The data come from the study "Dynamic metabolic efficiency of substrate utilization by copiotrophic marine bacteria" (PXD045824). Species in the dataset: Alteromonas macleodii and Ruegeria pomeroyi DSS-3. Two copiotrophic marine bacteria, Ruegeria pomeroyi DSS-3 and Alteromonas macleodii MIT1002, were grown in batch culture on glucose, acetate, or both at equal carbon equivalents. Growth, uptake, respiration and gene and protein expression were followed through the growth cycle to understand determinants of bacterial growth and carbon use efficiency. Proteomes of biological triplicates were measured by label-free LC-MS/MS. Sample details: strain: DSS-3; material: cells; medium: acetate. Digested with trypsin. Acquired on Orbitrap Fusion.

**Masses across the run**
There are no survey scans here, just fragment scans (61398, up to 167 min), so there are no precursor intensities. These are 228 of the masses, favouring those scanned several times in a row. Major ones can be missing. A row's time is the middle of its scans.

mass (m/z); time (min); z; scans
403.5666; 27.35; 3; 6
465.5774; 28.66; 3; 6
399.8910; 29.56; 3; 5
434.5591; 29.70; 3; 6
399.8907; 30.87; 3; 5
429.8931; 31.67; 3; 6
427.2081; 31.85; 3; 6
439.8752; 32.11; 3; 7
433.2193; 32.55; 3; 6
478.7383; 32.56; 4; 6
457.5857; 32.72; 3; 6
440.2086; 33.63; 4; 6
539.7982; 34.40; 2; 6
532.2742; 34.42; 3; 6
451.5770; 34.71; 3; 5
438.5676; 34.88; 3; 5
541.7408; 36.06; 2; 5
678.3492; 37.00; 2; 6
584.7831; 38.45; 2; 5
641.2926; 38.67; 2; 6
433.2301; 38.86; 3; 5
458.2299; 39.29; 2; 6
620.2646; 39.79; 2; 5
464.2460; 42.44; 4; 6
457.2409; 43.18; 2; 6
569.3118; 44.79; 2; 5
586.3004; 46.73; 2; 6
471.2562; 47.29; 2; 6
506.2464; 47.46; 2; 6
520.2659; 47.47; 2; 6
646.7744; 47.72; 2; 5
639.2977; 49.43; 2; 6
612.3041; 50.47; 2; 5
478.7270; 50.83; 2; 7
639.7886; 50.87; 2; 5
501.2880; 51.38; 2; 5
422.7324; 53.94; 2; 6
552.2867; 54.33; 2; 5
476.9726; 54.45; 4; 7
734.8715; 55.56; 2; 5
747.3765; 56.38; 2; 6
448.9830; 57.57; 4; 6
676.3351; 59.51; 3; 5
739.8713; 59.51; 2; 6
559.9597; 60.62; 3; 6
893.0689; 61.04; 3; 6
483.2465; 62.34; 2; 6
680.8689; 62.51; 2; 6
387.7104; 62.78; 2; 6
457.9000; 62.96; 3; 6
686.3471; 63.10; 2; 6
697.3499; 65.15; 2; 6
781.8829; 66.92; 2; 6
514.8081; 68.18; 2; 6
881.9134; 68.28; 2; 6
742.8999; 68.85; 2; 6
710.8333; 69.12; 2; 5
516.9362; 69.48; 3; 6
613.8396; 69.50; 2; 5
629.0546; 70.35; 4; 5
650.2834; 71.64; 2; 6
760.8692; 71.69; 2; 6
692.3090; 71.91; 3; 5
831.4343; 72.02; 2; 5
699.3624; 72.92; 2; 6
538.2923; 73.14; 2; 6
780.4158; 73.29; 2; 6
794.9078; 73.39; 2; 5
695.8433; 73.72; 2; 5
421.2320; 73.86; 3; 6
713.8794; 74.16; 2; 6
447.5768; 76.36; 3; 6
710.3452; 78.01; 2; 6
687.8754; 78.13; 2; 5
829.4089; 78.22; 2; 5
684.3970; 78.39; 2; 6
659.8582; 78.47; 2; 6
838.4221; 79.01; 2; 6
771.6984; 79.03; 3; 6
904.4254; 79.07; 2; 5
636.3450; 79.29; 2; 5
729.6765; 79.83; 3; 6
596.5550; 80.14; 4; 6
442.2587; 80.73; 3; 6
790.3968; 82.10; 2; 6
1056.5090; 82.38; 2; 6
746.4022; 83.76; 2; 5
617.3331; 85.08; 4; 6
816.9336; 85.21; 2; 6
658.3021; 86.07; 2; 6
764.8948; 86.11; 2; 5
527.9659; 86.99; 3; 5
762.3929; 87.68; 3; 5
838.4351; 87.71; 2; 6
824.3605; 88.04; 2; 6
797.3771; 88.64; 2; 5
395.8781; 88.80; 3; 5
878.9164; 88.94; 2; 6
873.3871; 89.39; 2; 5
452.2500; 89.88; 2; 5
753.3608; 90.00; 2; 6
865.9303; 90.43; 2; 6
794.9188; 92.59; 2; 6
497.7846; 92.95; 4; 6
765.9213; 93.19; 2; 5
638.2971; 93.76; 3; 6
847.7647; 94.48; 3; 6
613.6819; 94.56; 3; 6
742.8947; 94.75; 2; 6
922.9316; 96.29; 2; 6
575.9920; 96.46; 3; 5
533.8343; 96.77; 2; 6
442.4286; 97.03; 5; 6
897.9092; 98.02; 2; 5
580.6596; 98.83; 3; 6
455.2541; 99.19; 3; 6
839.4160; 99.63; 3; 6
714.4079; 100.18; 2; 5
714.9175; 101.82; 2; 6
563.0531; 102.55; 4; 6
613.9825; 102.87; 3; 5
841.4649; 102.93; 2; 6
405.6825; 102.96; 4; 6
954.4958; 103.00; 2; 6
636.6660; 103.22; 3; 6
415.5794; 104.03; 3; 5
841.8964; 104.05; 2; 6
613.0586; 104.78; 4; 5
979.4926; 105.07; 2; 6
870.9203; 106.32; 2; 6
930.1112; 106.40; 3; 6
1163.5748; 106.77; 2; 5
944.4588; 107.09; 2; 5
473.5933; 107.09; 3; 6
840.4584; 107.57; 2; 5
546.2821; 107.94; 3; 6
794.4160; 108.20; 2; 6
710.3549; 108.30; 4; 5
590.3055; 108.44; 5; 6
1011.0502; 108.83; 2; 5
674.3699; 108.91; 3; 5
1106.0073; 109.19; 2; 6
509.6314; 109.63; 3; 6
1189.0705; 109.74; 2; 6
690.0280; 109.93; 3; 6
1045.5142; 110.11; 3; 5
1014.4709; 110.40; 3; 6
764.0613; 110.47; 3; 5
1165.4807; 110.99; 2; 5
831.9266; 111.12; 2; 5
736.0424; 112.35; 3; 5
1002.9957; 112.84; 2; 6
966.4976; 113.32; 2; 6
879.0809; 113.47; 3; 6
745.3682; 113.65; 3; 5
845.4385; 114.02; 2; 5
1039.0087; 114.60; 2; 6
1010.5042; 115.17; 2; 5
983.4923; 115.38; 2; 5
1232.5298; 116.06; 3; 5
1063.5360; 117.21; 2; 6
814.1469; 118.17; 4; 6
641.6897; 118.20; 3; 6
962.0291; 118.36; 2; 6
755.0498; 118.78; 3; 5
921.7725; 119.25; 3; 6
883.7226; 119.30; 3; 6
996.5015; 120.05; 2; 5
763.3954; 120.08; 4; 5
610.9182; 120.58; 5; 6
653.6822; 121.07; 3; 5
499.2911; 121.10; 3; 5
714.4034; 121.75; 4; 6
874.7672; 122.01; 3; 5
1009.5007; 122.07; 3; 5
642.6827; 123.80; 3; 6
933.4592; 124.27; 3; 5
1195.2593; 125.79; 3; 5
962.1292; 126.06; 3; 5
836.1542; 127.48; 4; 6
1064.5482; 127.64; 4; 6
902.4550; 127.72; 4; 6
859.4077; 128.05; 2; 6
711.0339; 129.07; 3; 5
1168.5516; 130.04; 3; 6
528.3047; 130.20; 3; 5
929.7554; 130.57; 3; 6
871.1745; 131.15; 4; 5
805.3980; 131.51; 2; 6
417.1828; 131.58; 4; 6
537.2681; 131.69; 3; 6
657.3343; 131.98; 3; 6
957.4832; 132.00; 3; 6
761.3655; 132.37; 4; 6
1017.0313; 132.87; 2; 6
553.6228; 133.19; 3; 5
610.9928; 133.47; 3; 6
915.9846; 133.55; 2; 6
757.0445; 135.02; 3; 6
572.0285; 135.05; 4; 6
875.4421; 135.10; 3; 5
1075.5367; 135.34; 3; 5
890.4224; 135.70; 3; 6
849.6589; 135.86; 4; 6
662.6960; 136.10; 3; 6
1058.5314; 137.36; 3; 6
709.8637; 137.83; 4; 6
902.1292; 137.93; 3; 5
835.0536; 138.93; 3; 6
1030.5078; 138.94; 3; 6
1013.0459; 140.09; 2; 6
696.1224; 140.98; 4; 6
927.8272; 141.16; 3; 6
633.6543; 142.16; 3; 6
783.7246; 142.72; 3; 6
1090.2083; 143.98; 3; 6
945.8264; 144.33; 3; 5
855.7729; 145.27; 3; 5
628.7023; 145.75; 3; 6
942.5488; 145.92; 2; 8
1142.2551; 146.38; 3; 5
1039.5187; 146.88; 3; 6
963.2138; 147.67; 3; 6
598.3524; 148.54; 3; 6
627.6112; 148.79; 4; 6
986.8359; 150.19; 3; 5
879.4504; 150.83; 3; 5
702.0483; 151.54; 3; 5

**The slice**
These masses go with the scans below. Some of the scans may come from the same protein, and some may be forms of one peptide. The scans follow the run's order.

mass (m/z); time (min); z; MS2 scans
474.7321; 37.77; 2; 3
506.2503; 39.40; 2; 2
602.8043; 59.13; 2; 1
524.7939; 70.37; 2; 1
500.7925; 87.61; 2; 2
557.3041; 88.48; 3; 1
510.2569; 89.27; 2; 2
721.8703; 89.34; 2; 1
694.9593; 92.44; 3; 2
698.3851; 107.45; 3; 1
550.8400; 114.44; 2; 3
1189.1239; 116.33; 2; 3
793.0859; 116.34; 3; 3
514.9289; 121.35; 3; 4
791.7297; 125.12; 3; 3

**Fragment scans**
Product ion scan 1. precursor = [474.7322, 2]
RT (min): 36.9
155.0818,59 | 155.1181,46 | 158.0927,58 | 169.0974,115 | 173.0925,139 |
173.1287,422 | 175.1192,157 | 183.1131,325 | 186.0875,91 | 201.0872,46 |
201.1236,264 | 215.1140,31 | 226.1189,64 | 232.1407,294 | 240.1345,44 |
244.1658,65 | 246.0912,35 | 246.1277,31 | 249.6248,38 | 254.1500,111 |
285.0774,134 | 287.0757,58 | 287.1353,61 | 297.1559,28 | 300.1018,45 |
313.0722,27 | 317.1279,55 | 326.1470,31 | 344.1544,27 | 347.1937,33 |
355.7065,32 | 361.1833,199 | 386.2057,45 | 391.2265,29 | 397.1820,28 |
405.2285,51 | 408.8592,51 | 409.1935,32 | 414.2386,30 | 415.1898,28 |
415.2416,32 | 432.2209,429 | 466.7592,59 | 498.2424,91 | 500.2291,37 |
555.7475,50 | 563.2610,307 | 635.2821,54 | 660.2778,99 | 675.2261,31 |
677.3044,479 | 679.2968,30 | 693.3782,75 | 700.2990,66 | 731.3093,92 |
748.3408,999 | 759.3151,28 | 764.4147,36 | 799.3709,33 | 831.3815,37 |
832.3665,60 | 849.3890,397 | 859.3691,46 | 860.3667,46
Assignment: VTANMAEGR, almost certain
Annotated peaks: 155.0818 = int TA-H2O; 158.0927 = y1-NH3; 173.0925 = int TA; 173.1287 = a2; 175.1192 = y1; 183.1131 = b2-H2O; 186.0875 = int AN; 201.0872 = int AE; 201.1236 = b2; 215.1140 = y2-NH3; 232.1407 = y2; 244.1658 = a3; 246.0912 = int NM; 254.1500 = b3-H2O; 287.1353 = int TAN; 317.1279 = int ANM; 344.1544 = y3-NH3; 361.1833 = y3; 386.2057 = b4; 415.1898 = y4-NH3; 432.2209 = y4; 563.2610 = y5; 660.2778 = y6-NH3; 677.3044 = y6; 700.2990 = b7-NH3; 731.3093 = y7-NH3; 748.3408 = y7; 831.3815 = y8-H2O; 832.3665 = y8-NH3; 849.3890 = y8

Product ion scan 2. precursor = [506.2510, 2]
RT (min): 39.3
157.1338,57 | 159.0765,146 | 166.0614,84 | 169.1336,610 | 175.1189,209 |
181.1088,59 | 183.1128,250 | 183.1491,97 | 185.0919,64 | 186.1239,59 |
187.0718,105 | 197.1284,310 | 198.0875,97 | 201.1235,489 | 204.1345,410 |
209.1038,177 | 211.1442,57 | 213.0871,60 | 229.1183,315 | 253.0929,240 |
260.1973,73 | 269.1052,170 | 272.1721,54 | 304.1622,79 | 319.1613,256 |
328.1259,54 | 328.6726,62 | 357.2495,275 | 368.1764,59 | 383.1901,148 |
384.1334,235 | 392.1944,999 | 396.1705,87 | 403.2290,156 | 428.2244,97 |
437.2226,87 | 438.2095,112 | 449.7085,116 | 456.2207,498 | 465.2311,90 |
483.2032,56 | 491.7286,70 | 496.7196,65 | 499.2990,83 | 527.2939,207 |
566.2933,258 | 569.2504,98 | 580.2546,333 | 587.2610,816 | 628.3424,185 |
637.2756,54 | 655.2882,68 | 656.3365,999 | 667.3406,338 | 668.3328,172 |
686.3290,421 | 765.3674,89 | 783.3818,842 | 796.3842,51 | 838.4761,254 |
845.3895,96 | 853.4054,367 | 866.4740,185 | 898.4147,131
Assignment: IDPVMHDGK, almost certain
Annotated peaks: 169.1336 = int PV-CO; 185.0919 = int DP-CO; 186.1239 = y2-H2O; 197.1284 = int PV; 201.1235 = a2; 204.1345 = y2; 213.0871 = int DP; 229.1183 = b2; 253.0929 = int HD; 269.1052 = int MH; 319.1613 = y3; 368.1764 = int VMH; 383.1901 = y7-H2O^2; 384.1334 = int MHD; 392.1944 = y7^2; 438.2095 = y4-H2O; 449.7085 = y8^2; 456.2207 = y4; 465.2311 = int PVMH; 483.2032 = int VMHD; 569.2504 = y5-H2O; 580.2546 = int PVMHD; 587.2610 = y5; 637.2756 = int PVMHDG; 686.3290 = y6; 765.3674 = y7-H2O; 783.3818 = y7; 898.4147 = y8
Likely also present: RAEAVEPLK (2+, m/z 506.79): 260.1973 = y2; 357.2495 = y3; 428.2244 = b4; 527.2939 = b5; 656.3365 = b6; 866.4740 = b8

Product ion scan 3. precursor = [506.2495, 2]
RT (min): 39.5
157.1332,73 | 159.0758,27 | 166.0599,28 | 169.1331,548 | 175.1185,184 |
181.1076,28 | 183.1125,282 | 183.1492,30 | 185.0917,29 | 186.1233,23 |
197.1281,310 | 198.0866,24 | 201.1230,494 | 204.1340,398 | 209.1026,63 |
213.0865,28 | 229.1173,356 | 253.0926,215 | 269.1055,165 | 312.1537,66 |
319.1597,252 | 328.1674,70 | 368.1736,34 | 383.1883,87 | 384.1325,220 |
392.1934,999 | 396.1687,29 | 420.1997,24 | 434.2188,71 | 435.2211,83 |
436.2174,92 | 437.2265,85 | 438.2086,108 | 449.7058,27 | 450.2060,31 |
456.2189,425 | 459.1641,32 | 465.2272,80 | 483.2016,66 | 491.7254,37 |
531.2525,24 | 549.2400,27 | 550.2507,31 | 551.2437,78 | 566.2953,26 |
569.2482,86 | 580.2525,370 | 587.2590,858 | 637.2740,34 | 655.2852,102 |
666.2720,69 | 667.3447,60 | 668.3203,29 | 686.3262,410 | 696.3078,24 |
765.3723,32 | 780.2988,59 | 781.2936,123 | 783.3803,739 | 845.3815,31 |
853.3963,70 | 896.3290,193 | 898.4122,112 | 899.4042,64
The same precursor as scan 2 and at about the same time. The peaks in common include that scan's y3, y4, y5, y6, y7, y7^2, y8 and y8^2.
Assignment: IDPVMHDGK, almost certain
Annotated peaks: 169.1331 = int PV-CO; 185.0917 = int DP-CO; 186.1233 = y2-H2O; 197.1281 = int PV; 201.1230 = a2; 204.1340 = y2; 213.0865 = int DP; 229.1173 = b2; 253.0926 = int HD; 269.1055 = int MH; 312.1537 = int DPV; 319.1597 = y3; 328.1674 = int PVM; 368.1736 = int VMH; 383.1883 = y7-H2O^2; 384.1325 = int MHD; 392.1934 = y7^2; 438.2086 = y4-H2O; 449.7058 = y8^2; 456.2189 = y4; 465.2272 = int PVMH; 483.2016 = int VMHD; 569.2482 = y5-H2O; 580.2525 = int PVMHD; 587.2590 = y5; 637.2740 = int PVMHDG; 668.3203 = y6-H2O; 686.3262 = y6; 765.3723 = y7-H2O; 783.3803 = y7; 898.4122 = y8

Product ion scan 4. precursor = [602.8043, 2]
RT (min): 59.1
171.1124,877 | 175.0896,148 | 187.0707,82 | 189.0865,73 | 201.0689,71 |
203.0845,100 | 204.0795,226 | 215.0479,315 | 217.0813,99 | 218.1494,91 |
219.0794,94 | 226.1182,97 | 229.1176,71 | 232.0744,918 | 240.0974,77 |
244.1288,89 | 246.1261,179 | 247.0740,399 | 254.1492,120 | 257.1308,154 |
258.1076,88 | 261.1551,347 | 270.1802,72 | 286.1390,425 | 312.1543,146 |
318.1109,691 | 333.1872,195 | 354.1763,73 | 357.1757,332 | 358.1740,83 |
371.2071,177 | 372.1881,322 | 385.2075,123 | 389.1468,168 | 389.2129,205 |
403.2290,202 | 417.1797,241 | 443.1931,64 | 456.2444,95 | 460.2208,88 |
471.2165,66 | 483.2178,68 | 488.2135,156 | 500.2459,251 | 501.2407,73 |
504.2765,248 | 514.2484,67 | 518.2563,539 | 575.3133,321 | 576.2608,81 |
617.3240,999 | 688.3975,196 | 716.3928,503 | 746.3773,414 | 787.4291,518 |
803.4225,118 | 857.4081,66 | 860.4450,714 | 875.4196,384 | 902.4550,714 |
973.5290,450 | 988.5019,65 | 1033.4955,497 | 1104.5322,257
Assignment: AC[Carbamidomethyl]IGDIATGQAK, almost certain
Annotated peaks: 204.0795 = a2; 218.1494 = y2; 232.0744 = b2; 286.1390 = int IGD; 357.1757 = int GDIA; 358.1740 = int ATGQ; 403.2290 = y4; 504.2765 = y5; 575.3133 = y6; 688.3975 = y7; 803.4225 = y8; 860.4450 = y9; 973.5290 = y10
Likely also present: VAMDAVVEQNK (2+, m/z 602.30): 171.1124 = b2; 261.1551 = y2; 389.2129 = y3; 417.1797 = b4; 488.2135 = b5; 518.2563 = y4; 617.3240 = y5; 716.3928 = y6; 787.4291 = y7; 902.4550 = y8; 1033.4955 = y9; 1104.5322 = y10

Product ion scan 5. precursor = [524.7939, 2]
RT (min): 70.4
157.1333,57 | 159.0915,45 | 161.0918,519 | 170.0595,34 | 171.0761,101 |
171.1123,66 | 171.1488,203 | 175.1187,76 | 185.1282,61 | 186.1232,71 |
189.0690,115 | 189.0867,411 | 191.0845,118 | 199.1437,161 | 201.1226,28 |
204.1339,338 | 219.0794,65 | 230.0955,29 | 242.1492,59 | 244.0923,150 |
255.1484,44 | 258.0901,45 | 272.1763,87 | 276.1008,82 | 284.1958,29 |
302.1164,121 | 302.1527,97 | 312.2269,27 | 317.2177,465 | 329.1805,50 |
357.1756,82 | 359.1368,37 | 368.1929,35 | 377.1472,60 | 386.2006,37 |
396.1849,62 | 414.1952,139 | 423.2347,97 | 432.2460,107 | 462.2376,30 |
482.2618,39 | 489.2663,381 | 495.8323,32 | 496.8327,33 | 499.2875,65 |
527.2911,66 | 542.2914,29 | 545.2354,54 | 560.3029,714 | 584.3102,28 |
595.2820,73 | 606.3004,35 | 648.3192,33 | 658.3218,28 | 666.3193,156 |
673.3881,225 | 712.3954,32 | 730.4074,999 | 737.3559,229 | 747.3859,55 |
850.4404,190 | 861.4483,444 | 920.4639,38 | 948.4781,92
Assignment: VVIAAGDTFR, highly likely
Annotated peaks: 171.1488 = a2; 175.1187 = y1; 199.1437 = b2; 312.2269 = b3; 423.2347 = y3; 595.2820 = y5; 666.3193 = y6; 737.3559 = y7; 850.4404 = y8
Likely also present: TSMGLAGDLGK (2+, m/z 525.27): 189.0867 = b2; 204.1339 = y2; 317.2177 = y3; 377.1472 = b4; 432.2460 = y4; 489.2663 = y5; 560.3029 = y6; 673.3881 = y7; 730.4074 = y8; 861.4483 = y9; 948.4781 = y10

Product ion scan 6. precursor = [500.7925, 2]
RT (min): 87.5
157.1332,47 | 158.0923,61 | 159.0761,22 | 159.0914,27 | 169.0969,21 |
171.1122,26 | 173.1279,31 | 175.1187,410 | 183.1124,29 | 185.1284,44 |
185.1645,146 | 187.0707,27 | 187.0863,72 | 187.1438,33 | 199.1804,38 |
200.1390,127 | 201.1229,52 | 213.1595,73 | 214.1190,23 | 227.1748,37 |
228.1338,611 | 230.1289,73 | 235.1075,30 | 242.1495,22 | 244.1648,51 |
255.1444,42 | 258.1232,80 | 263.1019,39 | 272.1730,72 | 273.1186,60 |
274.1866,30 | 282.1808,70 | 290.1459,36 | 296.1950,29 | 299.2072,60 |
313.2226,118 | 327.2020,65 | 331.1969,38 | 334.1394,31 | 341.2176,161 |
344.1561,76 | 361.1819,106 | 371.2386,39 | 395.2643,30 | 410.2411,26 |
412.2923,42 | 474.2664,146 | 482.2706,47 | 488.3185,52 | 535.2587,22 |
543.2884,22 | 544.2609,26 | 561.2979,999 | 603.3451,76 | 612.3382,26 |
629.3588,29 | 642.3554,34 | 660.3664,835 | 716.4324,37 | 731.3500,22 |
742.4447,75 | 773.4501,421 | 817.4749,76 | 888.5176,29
Assignment: GGILVSLADR, almost certain
Annotated peaks: 158.0923 = y1-NH3; 159.0761 = int AD-CO; 171.1122 = int GI; 173.1279 = int SL-CO; 175.1187 = y1; 183.1124 = int SL-H2O; 185.1645 = int LV-CO; 187.0707 = int AD; 199.1804 = int IL-CO; 200.1390 = a3; 201.1229 = int SL; 213.1595 = int LV; 227.1748 = int IL; 228.1338 = b3; 273.1186 = y2-NH3; 290.1459 = y2; 313.2226 = a4; 341.2176 = b4; 344.1561 = y3-NH3; 361.1819 = y3; 474.2664 = y4; 543.2884 = y5-H2O; 561.2979 = y5; 642.3554 = y6-H2O; 660.3664 = y6; 773.4501 = y7
Likely also present: LATLDTVLR (2+, m/z 501.30): 185.1284 = b2; 488.3185 = y4; 603.3451 = y5; 716.4324 = y6; 817.4749 = y7; 888.5176 = y8

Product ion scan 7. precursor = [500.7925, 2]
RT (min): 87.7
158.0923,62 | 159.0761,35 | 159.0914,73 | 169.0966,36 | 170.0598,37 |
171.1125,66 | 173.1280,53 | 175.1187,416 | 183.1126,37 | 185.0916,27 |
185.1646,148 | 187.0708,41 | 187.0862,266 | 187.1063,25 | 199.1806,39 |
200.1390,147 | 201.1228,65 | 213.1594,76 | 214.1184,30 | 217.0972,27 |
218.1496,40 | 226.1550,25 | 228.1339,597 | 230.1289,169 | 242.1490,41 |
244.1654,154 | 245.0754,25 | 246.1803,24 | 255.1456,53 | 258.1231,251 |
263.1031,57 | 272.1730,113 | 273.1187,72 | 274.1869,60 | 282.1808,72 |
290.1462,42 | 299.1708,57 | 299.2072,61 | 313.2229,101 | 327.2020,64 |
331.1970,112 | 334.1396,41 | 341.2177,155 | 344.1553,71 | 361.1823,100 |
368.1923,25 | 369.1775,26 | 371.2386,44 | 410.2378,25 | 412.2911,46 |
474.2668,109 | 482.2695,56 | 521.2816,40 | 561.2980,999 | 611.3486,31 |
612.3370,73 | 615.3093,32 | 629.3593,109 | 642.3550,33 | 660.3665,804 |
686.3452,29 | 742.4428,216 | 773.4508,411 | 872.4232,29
Same precursor as scan 6 and at about the same time. Recurring here: scan 6's b4, y1, y2, y3, y4, y5, y6 and y7.
Assignment: GGILVSLADR, almost certain
Annotated peaks: 158.0923 = y1-NH3; 159.0761 = int AD-CO; 169.0966 = int VS-H2O; 171.1125 = int GI; 173.1280 = int SL-CO; 175.1187 = y1; 183.1126 = int SL-H2O; 185.1646 = int LV-CO; 187.0708 = int AD; 187.1063 = int VS; 200.1390 = a3; 201.1228 = int SL; 213.1594 = int LV; 228.1339 = b3; 273.1187 = y2-NH3; 290.1462 = y2; 313.2229 = a4; 341.2177 = b4; 344.1553 = y3-NH3; 361.1823 = y3; 474.2668 = y4; 561.2980 = y5; 642.3550 = y6-H2O; 660.3665 = y6; 773.4508 = y7

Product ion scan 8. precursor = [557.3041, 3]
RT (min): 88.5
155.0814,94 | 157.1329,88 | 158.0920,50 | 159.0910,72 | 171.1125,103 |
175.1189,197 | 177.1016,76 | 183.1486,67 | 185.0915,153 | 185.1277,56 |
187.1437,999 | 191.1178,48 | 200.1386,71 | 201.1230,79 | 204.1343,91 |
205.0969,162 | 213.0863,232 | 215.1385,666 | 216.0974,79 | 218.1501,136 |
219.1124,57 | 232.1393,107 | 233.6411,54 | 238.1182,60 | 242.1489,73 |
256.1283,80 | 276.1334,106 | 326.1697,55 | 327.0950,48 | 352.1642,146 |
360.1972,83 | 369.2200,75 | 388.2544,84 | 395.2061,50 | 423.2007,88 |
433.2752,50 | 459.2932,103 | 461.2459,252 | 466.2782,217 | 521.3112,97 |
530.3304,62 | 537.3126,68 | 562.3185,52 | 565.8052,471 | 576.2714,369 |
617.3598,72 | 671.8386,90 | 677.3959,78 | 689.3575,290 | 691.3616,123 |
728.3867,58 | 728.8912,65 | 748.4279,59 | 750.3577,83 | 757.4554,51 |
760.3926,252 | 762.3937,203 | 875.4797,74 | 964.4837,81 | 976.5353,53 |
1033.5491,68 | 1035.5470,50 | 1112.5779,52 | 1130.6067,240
Assignment: TLLPDPGTLAEETKGK, almost certain
Annotated peaks: 187.1437 = a2; 204.1343 = y2; 215.1385 = b2; 238.1182 = int PGT-H2O; 256.1283 = int PGT; 326.1697 = int LPD; 433.2752 = y4; 562.3185 = y5; 565.8052 = y11^2; 671.8386 = y13^2; 691.3616 = y6; 728.3867 = y14^2; 728.8912 = y14^2 M+1; 762.3937 = y7; 875.4797 = y8; 976.5353 = y9; 1033.5491 = y10; 1130.6067 = y11

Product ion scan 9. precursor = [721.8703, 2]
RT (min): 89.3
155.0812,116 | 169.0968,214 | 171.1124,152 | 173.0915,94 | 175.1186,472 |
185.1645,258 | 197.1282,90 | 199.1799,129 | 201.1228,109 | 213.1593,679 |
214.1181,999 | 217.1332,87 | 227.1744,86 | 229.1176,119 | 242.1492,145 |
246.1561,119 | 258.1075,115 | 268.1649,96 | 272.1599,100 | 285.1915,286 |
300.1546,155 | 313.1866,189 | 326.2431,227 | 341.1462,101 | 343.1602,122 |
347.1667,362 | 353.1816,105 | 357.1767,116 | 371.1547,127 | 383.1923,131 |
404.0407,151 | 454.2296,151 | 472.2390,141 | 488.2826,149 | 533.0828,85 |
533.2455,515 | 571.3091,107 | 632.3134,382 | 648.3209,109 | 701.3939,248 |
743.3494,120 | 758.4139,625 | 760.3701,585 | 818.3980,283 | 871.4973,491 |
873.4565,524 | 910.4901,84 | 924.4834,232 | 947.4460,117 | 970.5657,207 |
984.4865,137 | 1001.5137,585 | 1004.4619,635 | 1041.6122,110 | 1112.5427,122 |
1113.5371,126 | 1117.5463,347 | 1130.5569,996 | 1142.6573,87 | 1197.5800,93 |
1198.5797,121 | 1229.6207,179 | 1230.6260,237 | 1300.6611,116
Assignment: AAAVEQLQVWGDR, almost certain
Annotated peaks: 171.1124 = int AV; 175.1186 = y1; 201.1228 = int VE-CO; 214.1181 = b3; 229.1176 = int VE; 242.1492 = int QL; 258.1075 = int EQ; 285.1915 = a4; 300.1546 = int AVE; 313.1866 = b4; 347.1667 = y3; 357.1767 = int VEQ; 533.2455 = y4; 632.3134 = y5; 743.3494 = y6-NH3; 760.3701 = y6; 873.4565 = y7; 910.4901 = b9; 984.4865 = y8-NH3; 1001.5137 = y8; 1112.5427 = y9-H2O; 1113.5371 = y9-NH3; 1130.5569 = y9; 1229.6207 = y10; 1300.6611 = y11
Likely also present: VLILGEGTGDIEAR (2+, m/z 721.90): 213.1593 = b2; 246.1561 = y2; 326.2431 = b3; 488.2826 = y4; 818.3980 = y8; 947.4460 = y9; 1004.4619 = y10; 1117.5463 = y11; 1230.6260 = y12

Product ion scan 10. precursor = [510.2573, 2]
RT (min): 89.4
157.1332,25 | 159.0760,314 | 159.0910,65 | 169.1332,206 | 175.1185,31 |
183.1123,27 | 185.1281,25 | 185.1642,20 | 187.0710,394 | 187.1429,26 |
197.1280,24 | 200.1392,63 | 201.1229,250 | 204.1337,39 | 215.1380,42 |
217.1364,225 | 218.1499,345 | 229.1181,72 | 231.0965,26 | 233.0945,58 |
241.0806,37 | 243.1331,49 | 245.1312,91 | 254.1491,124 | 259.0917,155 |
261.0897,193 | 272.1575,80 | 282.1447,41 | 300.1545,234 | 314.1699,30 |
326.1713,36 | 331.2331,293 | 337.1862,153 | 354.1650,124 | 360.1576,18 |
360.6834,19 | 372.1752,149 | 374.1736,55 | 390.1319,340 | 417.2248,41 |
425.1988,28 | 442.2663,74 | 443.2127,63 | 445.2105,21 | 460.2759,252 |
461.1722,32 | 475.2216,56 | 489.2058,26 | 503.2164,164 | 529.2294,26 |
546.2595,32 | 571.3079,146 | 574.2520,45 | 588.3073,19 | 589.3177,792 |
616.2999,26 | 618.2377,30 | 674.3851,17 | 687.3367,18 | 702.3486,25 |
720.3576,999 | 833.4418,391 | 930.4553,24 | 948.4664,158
Assignment: ADLMEELAK, almost certain
Annotated peaks: 157.1332 = int LA-CO; 159.0760 = a2; 185.1281 = int LA; 187.0710 = b2; 200.1392 = y2-H2O; 201.1229 = y2-NH3; 215.1380 = int EL-CO; 217.1364 = int LM-CO; 218.1499 = y2; 229.1181 = int DL; 231.0965 = int EE-CO; 233.0945 = int ME-CO; 241.0806 = int EE-H2O; 243.1331 = int EL; 245.1312 = int LM; 259.0917 = int EE; 261.0897 = int ME; 272.1575 = a3; 282.1447 = b3-H2O; 300.1545 = b3; 314.1699 = int ELA; 331.2331 = y3; 354.1650 = int EEL-H2O; 360.1576 = int DLM; 360.6834 = y6^2; 372.1752 = int EEL; 374.1736 = int LME; 390.1319 = int MEE; 417.2248 = y7^2; 442.2663 = y4-H2O; 443.2127 = int EELA; 460.2759 = y4; 503.2164 = int LMEE; 571.3079 = y5-H2O; 589.3177 = y5; 702.3486 = y6-H2O; 720.3576 = y6; 833.4418 = y7; 930.4553 = y8-H2O; 948.4664 = y8

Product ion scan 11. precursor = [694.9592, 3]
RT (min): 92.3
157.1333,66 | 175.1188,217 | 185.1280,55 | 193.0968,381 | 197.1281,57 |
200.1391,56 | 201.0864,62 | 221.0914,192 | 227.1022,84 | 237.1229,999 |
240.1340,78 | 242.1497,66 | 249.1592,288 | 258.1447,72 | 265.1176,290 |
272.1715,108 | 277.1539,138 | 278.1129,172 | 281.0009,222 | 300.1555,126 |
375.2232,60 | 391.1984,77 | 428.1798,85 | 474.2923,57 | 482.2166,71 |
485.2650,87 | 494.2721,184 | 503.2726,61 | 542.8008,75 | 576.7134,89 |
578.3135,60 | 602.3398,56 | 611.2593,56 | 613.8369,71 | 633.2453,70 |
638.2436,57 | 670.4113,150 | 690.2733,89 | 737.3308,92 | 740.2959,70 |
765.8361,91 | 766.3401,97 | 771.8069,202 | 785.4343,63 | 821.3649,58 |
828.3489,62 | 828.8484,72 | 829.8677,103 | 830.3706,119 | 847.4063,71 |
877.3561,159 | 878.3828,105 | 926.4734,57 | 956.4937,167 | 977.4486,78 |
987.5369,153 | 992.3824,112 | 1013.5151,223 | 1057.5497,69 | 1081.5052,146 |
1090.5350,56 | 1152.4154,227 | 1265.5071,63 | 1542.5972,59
Assignment: TYYIYNIC[Carbamidomethyl]DHEEC[Carbamidomethyl]FR, almost certain
Annotated peaks: 175.1188 = y1; 237.1229 = a2; 265.1176 = b2; 391.1984 = int IYN; 428.1798 = b3; 482.2166 = y3; 576.7134 = y8^2; 611.2593 = y4; 633.2453 = y9^2; 690.2733 = y10^2; 740.2959 = y5; 771.8069 = y11^2; 828.3489 = y12^2; 828.8484 = y12^2 M+1; 877.3561 = y6; 992.3824 = y7; 1152.4154 = y8; 1265.5071 = y9; 1542.5972 = y11

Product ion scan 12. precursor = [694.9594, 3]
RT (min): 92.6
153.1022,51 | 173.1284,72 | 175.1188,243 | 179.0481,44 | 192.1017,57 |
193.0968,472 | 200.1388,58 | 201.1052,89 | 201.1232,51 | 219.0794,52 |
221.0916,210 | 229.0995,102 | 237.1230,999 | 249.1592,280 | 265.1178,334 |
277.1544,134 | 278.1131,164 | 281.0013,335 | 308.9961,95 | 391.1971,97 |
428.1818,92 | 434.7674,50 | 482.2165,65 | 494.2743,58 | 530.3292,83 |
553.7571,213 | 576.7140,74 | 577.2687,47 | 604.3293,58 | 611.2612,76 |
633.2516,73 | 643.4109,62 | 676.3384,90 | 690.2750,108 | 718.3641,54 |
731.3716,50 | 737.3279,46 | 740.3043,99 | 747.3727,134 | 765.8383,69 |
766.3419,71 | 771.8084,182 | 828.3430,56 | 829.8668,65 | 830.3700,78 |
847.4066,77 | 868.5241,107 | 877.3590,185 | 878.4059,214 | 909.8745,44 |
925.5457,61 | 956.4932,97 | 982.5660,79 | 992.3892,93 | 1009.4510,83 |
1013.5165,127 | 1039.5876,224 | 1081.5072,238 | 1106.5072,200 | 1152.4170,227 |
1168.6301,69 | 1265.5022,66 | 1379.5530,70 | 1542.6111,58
Same precursor as scan 11 and at about the same time. The peaks in common include that scan's y8, y8^2, y9, y9^2, y10^2, y11, y11^2 and y12^2.
Assignment: TYYIYNIC[Carbamidomethyl]DHEEC[Carbamidomethyl]FR, almost certain
Annotated peaks: 175.1188 = y1; 237.1230 = a2; 265.1178 = b2; 391.1971 = int IYN; 428.1818 = b3; 482.2165 = y3; 576.7140 = y8^2; 611.2612 = y4; 633.2516 = y9^2; 690.2750 = y10^2; 740.3043 = y5; 771.8084 = y11^2; 828.3430 = y12^2; 877.3590 = y6; 909.8745 = y13^2; 992.3892 = y7; 1152.4170 = y8; 1265.5022 = y9; 1379.5530 = y10; 1542.6111 = y11
Likely also present: LGLPMMAVNNSSR (2+, m/z 695.35): 577.2687 = y5; 676.3384 = y6; 747.3727 = y7; 1009.4510 = y9; 1106.5072 = y10

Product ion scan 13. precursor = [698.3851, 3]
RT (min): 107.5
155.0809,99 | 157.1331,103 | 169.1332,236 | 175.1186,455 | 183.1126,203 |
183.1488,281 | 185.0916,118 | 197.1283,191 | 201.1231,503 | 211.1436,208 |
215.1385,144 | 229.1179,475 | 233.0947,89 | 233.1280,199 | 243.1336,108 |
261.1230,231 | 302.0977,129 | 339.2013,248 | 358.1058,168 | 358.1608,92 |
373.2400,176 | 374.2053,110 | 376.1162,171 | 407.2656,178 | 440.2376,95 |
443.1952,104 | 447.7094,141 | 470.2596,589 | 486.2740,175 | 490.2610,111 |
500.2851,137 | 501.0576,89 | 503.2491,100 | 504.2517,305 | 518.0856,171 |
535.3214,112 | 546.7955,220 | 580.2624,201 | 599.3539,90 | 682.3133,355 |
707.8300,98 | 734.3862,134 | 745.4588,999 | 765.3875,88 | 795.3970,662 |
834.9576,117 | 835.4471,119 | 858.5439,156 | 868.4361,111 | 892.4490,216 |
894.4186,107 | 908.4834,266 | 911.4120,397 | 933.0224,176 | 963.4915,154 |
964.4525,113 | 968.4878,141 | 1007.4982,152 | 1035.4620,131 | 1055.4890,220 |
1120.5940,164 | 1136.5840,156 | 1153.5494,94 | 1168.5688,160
Assignment: IDPVMHDGKEIIPIQFLK, highly likely
Annotated peaks: 201.1231 = a2; 229.1179 = b2; 339.2013 = int PIQ; 373.2400 = y6^2; 407.2656 = y3; 443.1952 = int DPVM; 486.2740 = int PIQF; 535.3214 = y4; 599.3539 = int PIQFL; 745.4588 = y6; 834.9576 = y14^2; 858.5439 = y7; 908.4834 = b16-H2O^2; 933.0224 = y16^2

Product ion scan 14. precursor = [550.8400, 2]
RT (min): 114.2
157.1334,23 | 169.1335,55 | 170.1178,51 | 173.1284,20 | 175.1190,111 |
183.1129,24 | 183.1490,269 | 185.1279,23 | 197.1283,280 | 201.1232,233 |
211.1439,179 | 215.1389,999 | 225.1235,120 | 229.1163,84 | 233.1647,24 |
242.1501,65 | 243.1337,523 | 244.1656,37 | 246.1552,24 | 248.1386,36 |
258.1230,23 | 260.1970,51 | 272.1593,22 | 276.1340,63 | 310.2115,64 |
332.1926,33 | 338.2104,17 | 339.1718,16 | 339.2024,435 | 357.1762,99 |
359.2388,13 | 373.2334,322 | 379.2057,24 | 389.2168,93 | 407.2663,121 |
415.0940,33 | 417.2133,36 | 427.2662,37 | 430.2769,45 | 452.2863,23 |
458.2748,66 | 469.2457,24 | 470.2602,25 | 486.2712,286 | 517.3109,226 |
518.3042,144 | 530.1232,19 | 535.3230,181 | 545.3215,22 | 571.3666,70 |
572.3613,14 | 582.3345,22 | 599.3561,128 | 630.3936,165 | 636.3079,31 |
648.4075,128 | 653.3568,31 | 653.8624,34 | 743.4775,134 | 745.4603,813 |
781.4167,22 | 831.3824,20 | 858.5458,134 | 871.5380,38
Relative to scan 13, the neutral mass is about 992.47 Da lighter. Shared peaks include scan 13's y3, y4, y6, y6^2 and y7.
Assignment: EIIPIQFLK, almost certain
Annotated peaks: 183.1490 = int IP-CO; 211.1439 = int IP; 215.1389 = a2; 225.1235 = b2-H2O; 242.1501 = int IQ; 243.1337 = b2; 248.1386 = int QF-CO; 260.1970 = y2; 276.1340 = int QF; 338.2104 = b3-H2O; 339.2024 = int PIQ; 373.2334 = y6^2; 389.2168 = int IQF; 407.2663 = y3; 452.2863 = int IPIQ; 486.2712 = int PIQF; 517.3109 = y4-H2O; 535.3230 = y4; 599.3561 = int PIQFL; 648.4075 = y5; 745.4603 = y6; 858.5458 = y7

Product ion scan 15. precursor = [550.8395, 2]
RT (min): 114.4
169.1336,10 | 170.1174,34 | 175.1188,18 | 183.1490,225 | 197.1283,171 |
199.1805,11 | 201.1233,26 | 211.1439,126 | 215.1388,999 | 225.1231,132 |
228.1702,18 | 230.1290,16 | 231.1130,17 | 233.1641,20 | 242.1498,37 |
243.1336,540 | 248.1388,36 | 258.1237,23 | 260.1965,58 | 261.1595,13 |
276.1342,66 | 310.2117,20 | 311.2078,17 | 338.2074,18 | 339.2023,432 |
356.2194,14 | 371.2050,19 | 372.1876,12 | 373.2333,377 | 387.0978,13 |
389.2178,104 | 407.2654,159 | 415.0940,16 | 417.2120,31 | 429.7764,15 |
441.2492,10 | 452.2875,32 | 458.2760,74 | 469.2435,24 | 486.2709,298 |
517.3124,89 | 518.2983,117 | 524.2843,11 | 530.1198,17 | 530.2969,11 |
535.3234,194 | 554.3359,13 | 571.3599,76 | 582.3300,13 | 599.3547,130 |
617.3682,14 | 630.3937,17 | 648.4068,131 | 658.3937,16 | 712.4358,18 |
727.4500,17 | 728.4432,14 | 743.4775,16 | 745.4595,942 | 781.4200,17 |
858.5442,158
Same precursor as scan 14 and at about the same time. The peaks in common include scan 14's b2, y2, y3, y4, y5, y6, y6^2 and y7.
Assignment: EIIPIQFLK, almost certain
Annotated peaks: 183.1490 = int IP-CO; 211.1439 = int IP; 215.1388 = a2; 225.1231 = b2-H2O; 233.1641 = int FL-CO; 242.1498 = int IQ; 243.1336 = b2; 248.1388 = int QF-CO; 260.1965 = y2; 261.1595 = int FL; 276.1342 = int QF; 338.2074 = b3-H2O; 339.2023 = int PIQ; 356.2194 = b3; 373.2333 = y6^2; 389.2178 = int IQF; 407.2654 = y3; 429.7764 = y7^2; 452.2875 = int IPIQ; 486.2709 = int PIQF; 517.3124 = y4-H2O; 518.2983 = y4-NH3; 535.3234 = y4; 599.3547 = int PIQFL; 648.4068 = y5; 745.4595 = y6; 858.5442 = y7

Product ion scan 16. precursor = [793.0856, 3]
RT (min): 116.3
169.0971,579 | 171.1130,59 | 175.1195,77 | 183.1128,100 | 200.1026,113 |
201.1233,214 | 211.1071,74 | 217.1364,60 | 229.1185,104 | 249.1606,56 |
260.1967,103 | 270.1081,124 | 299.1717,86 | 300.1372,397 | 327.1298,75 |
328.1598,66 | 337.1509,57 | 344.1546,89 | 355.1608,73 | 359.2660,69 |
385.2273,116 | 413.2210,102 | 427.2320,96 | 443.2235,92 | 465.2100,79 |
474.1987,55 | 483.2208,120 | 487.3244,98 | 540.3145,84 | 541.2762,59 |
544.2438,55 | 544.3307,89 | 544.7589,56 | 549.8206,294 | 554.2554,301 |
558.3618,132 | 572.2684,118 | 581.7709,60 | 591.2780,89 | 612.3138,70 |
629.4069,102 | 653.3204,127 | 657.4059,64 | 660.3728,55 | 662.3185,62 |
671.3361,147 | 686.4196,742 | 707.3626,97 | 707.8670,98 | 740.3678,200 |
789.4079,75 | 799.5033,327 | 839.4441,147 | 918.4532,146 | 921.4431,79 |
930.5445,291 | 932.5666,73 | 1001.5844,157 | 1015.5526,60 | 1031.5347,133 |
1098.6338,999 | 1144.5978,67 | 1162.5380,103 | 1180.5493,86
Assignment: EVGSQAVSYTTGVPAMIGAAQVLK, almost certain
Annotated peaks: 169.0971 = int PA; 171.1130 = int AV; 200.1026 = int QA; 201.1233 = a2; 211.1071 = b2-H2O; 229.1185 = b2; 260.1967 = y2; 299.1717 = int QAV; 300.1372 = int PAM; 328.1598 = int GAAQ; 344.1546 = int GSQA; 355.1608 = b4-H2O; 359.2660 = y3; 413.2210 = int PAMI; 483.2208 = b5-H2O; 487.3244 = y4; 549.8206 = y11^2; 554.2554 = b6-H2O; 558.3618 = y5; 572.2684 = b6; 653.3204 = b7-H2O; 671.3361 = b7; 686.4196 = y7; 799.5033 = y8; 930.5445 = y9; 1001.5844 = y10; 1098.6338 = y11; 1162.5380 = b12-H2O; 1180.5493 = b12

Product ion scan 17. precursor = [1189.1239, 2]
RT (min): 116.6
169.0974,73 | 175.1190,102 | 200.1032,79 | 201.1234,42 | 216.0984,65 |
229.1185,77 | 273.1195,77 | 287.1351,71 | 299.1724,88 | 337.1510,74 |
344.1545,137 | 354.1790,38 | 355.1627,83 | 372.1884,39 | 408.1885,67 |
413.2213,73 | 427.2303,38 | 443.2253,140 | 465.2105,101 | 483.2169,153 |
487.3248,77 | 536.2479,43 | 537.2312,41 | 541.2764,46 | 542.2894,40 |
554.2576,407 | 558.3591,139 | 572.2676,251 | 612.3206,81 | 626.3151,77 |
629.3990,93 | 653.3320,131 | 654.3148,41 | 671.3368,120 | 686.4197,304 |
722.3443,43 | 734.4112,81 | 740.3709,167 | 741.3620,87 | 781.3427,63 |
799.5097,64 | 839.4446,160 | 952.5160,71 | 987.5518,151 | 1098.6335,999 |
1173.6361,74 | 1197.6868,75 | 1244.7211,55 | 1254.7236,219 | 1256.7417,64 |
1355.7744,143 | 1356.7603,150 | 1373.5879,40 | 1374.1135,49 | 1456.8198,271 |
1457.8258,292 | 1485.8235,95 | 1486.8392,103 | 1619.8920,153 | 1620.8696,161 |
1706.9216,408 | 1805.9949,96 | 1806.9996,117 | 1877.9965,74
The same neutral mass as scan 16, in a different charge state and at about the same time. Recurring here: scan 16's b2, b6, b7, y4, y5, y7, y8 and y11.
Assignment: EVGSQAVSYTTGVPAMIGAAQVLK, almost certain
Annotated peaks: 169.0974 = int PA; 200.1032 = int QA; 201.1234 = a2; 216.0984 = int SQ; 229.1185 = b2; 273.1195 = int GSQ; 287.1351 = int SQA; 299.1724 = int QAV; 344.1545 = int GSQA; 355.1627 = b4-H2O; 372.1884 = int VGSQ; 413.2213 = int PAMI; 483.2169 = b5-H2O; 487.3248 = y4; 554.2576 = b6-H2O; 558.3591 = y5; 572.2676 = b6; 629.3990 = y6; 653.3320 = b7-H2O; 654.3148 = b7-NH3; 671.3368 = b7; 686.4197 = y7; 799.5097 = y8; 1098.6335 = y11; 1254.7236 = y13; 1355.7744 = y14; 1456.8198 = y15; 1457.8258 = y15 M+1; 1619.8920 = y16; 1706.9216 = y17; 1805.9949 = y18; 1806.9996 = y18 M+1

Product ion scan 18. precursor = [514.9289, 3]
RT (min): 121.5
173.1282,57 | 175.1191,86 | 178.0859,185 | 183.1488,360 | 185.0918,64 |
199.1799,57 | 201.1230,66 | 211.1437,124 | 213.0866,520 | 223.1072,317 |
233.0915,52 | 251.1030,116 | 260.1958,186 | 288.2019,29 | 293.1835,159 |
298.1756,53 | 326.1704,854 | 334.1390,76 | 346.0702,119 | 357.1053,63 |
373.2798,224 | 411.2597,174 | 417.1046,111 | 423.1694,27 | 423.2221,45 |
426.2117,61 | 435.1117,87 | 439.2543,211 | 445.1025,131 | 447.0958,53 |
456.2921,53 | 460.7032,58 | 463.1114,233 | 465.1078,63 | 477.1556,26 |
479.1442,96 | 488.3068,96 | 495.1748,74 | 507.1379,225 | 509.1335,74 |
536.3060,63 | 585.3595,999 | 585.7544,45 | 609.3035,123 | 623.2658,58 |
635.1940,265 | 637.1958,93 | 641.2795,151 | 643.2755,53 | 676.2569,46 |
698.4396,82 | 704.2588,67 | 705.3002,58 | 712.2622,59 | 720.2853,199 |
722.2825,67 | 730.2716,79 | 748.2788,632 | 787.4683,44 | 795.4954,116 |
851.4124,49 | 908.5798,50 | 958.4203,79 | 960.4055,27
Assignment: no reliable match

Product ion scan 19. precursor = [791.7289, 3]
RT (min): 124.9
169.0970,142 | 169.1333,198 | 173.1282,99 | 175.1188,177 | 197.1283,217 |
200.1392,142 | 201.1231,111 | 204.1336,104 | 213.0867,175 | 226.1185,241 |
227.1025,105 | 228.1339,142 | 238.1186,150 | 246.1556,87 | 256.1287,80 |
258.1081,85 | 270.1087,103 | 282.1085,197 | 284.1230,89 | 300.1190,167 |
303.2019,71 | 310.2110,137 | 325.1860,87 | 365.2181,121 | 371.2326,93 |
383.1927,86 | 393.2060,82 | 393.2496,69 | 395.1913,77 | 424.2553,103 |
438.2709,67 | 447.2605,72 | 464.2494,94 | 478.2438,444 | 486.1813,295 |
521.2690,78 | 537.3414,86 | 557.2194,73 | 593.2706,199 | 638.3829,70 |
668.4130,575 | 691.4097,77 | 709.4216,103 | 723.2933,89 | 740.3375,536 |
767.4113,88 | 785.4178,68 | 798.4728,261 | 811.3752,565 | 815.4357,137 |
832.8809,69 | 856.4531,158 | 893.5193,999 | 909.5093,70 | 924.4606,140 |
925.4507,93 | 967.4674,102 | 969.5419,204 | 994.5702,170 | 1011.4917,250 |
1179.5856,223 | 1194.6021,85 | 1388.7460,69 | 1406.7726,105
Assignment: AGVPVLTAPEGSDPASLAFDAMTR, almost certain
Annotated peaks: 175.1188 = y1; 200.1392 = a3; 228.1339 = b3; 238.1186 = int PAS-H2O; 256.1287 = int PAS; 282.1085 = int SDP-H2O; 284.1230 = int PEG; 300.1190 = int SDP; 310.2110 = int PVL; 325.1860 = b4; 424.2553 = b5; 478.2438 = y4; 486.1813 = int PEGSD; 537.3414 = b6; 593.2706 = y5; 638.3829 = b7; 691.4097 = b8-H2O; 709.4216 = b8; 740.3375 = y6; 811.3752 = y7; 832.8809 = y16^2; 924.4606 = y8; 1011.4917 = y9; 1179.5856 = y11; 1194.6021 = b13

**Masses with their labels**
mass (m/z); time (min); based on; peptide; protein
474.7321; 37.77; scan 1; VTANMAEGR; ftsY
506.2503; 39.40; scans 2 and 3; IDPVMHDGK; Saccharopine dehydrogenase (Q5LVU4)
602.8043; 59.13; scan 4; AC[Carbamidomethyl]IGDIATGQAK; Saccharopine dehydrogenase (Q5LVU4)
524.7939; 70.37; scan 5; VVIAAGDTFR; ftsY
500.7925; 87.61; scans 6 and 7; GGILVSLADR; ftsY
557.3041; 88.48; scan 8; TLLPDPGTLAEETKGK; Saccharopine dehydrogenase (Q5LVU4)
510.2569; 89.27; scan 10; ADLMEELAK; ftsY
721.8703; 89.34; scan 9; AAAVEQLQVWGDR; ftsY
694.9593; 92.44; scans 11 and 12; TYYIYNIC[Carbamidomethyl]DHEEC[Carbamidomethyl]FR; Saccharopine dehydrogenase (Q5LVU4)
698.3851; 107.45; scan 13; IDPVMHDGKEIIPIQFLK; Saccharopine dehydrogenase (Q5LVU4)
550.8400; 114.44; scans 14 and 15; EIIPIQFLK; Saccharopine dehydrogenase (Q5LVU4)
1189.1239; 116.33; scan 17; EVGSQAVSYTTGVPAMIGAAQVLK; Saccharopine dehydrogenase (Q5LVU4)
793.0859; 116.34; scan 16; EVGSQAVSYTTGVPAMIGAAQVLK; Saccharopine dehydrogenase (Q5LVU4)
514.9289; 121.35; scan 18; unknown; -
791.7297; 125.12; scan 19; AGVPVLTAPEGSDPASLAFDAMTR; ftsY

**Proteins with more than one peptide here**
- Scans 1, 5, 6, 7, 9, 10 and 19: 6 peptides of Signal recognition particle receptor FtsY (ftsY, Q5LTS4). These scans cover residues 141-149, 216-262, 283-291 and 346-355 of its 390 residues.
- Scans 2, 3, 4, 8, 11, 12, 13, 14, 15, 16 and 17: 7 peptides of Saccharopine dehydrogenase (SPO0601, Q5LVU4). These scans cover residues 272-317 and 324-362 of its 403 residues.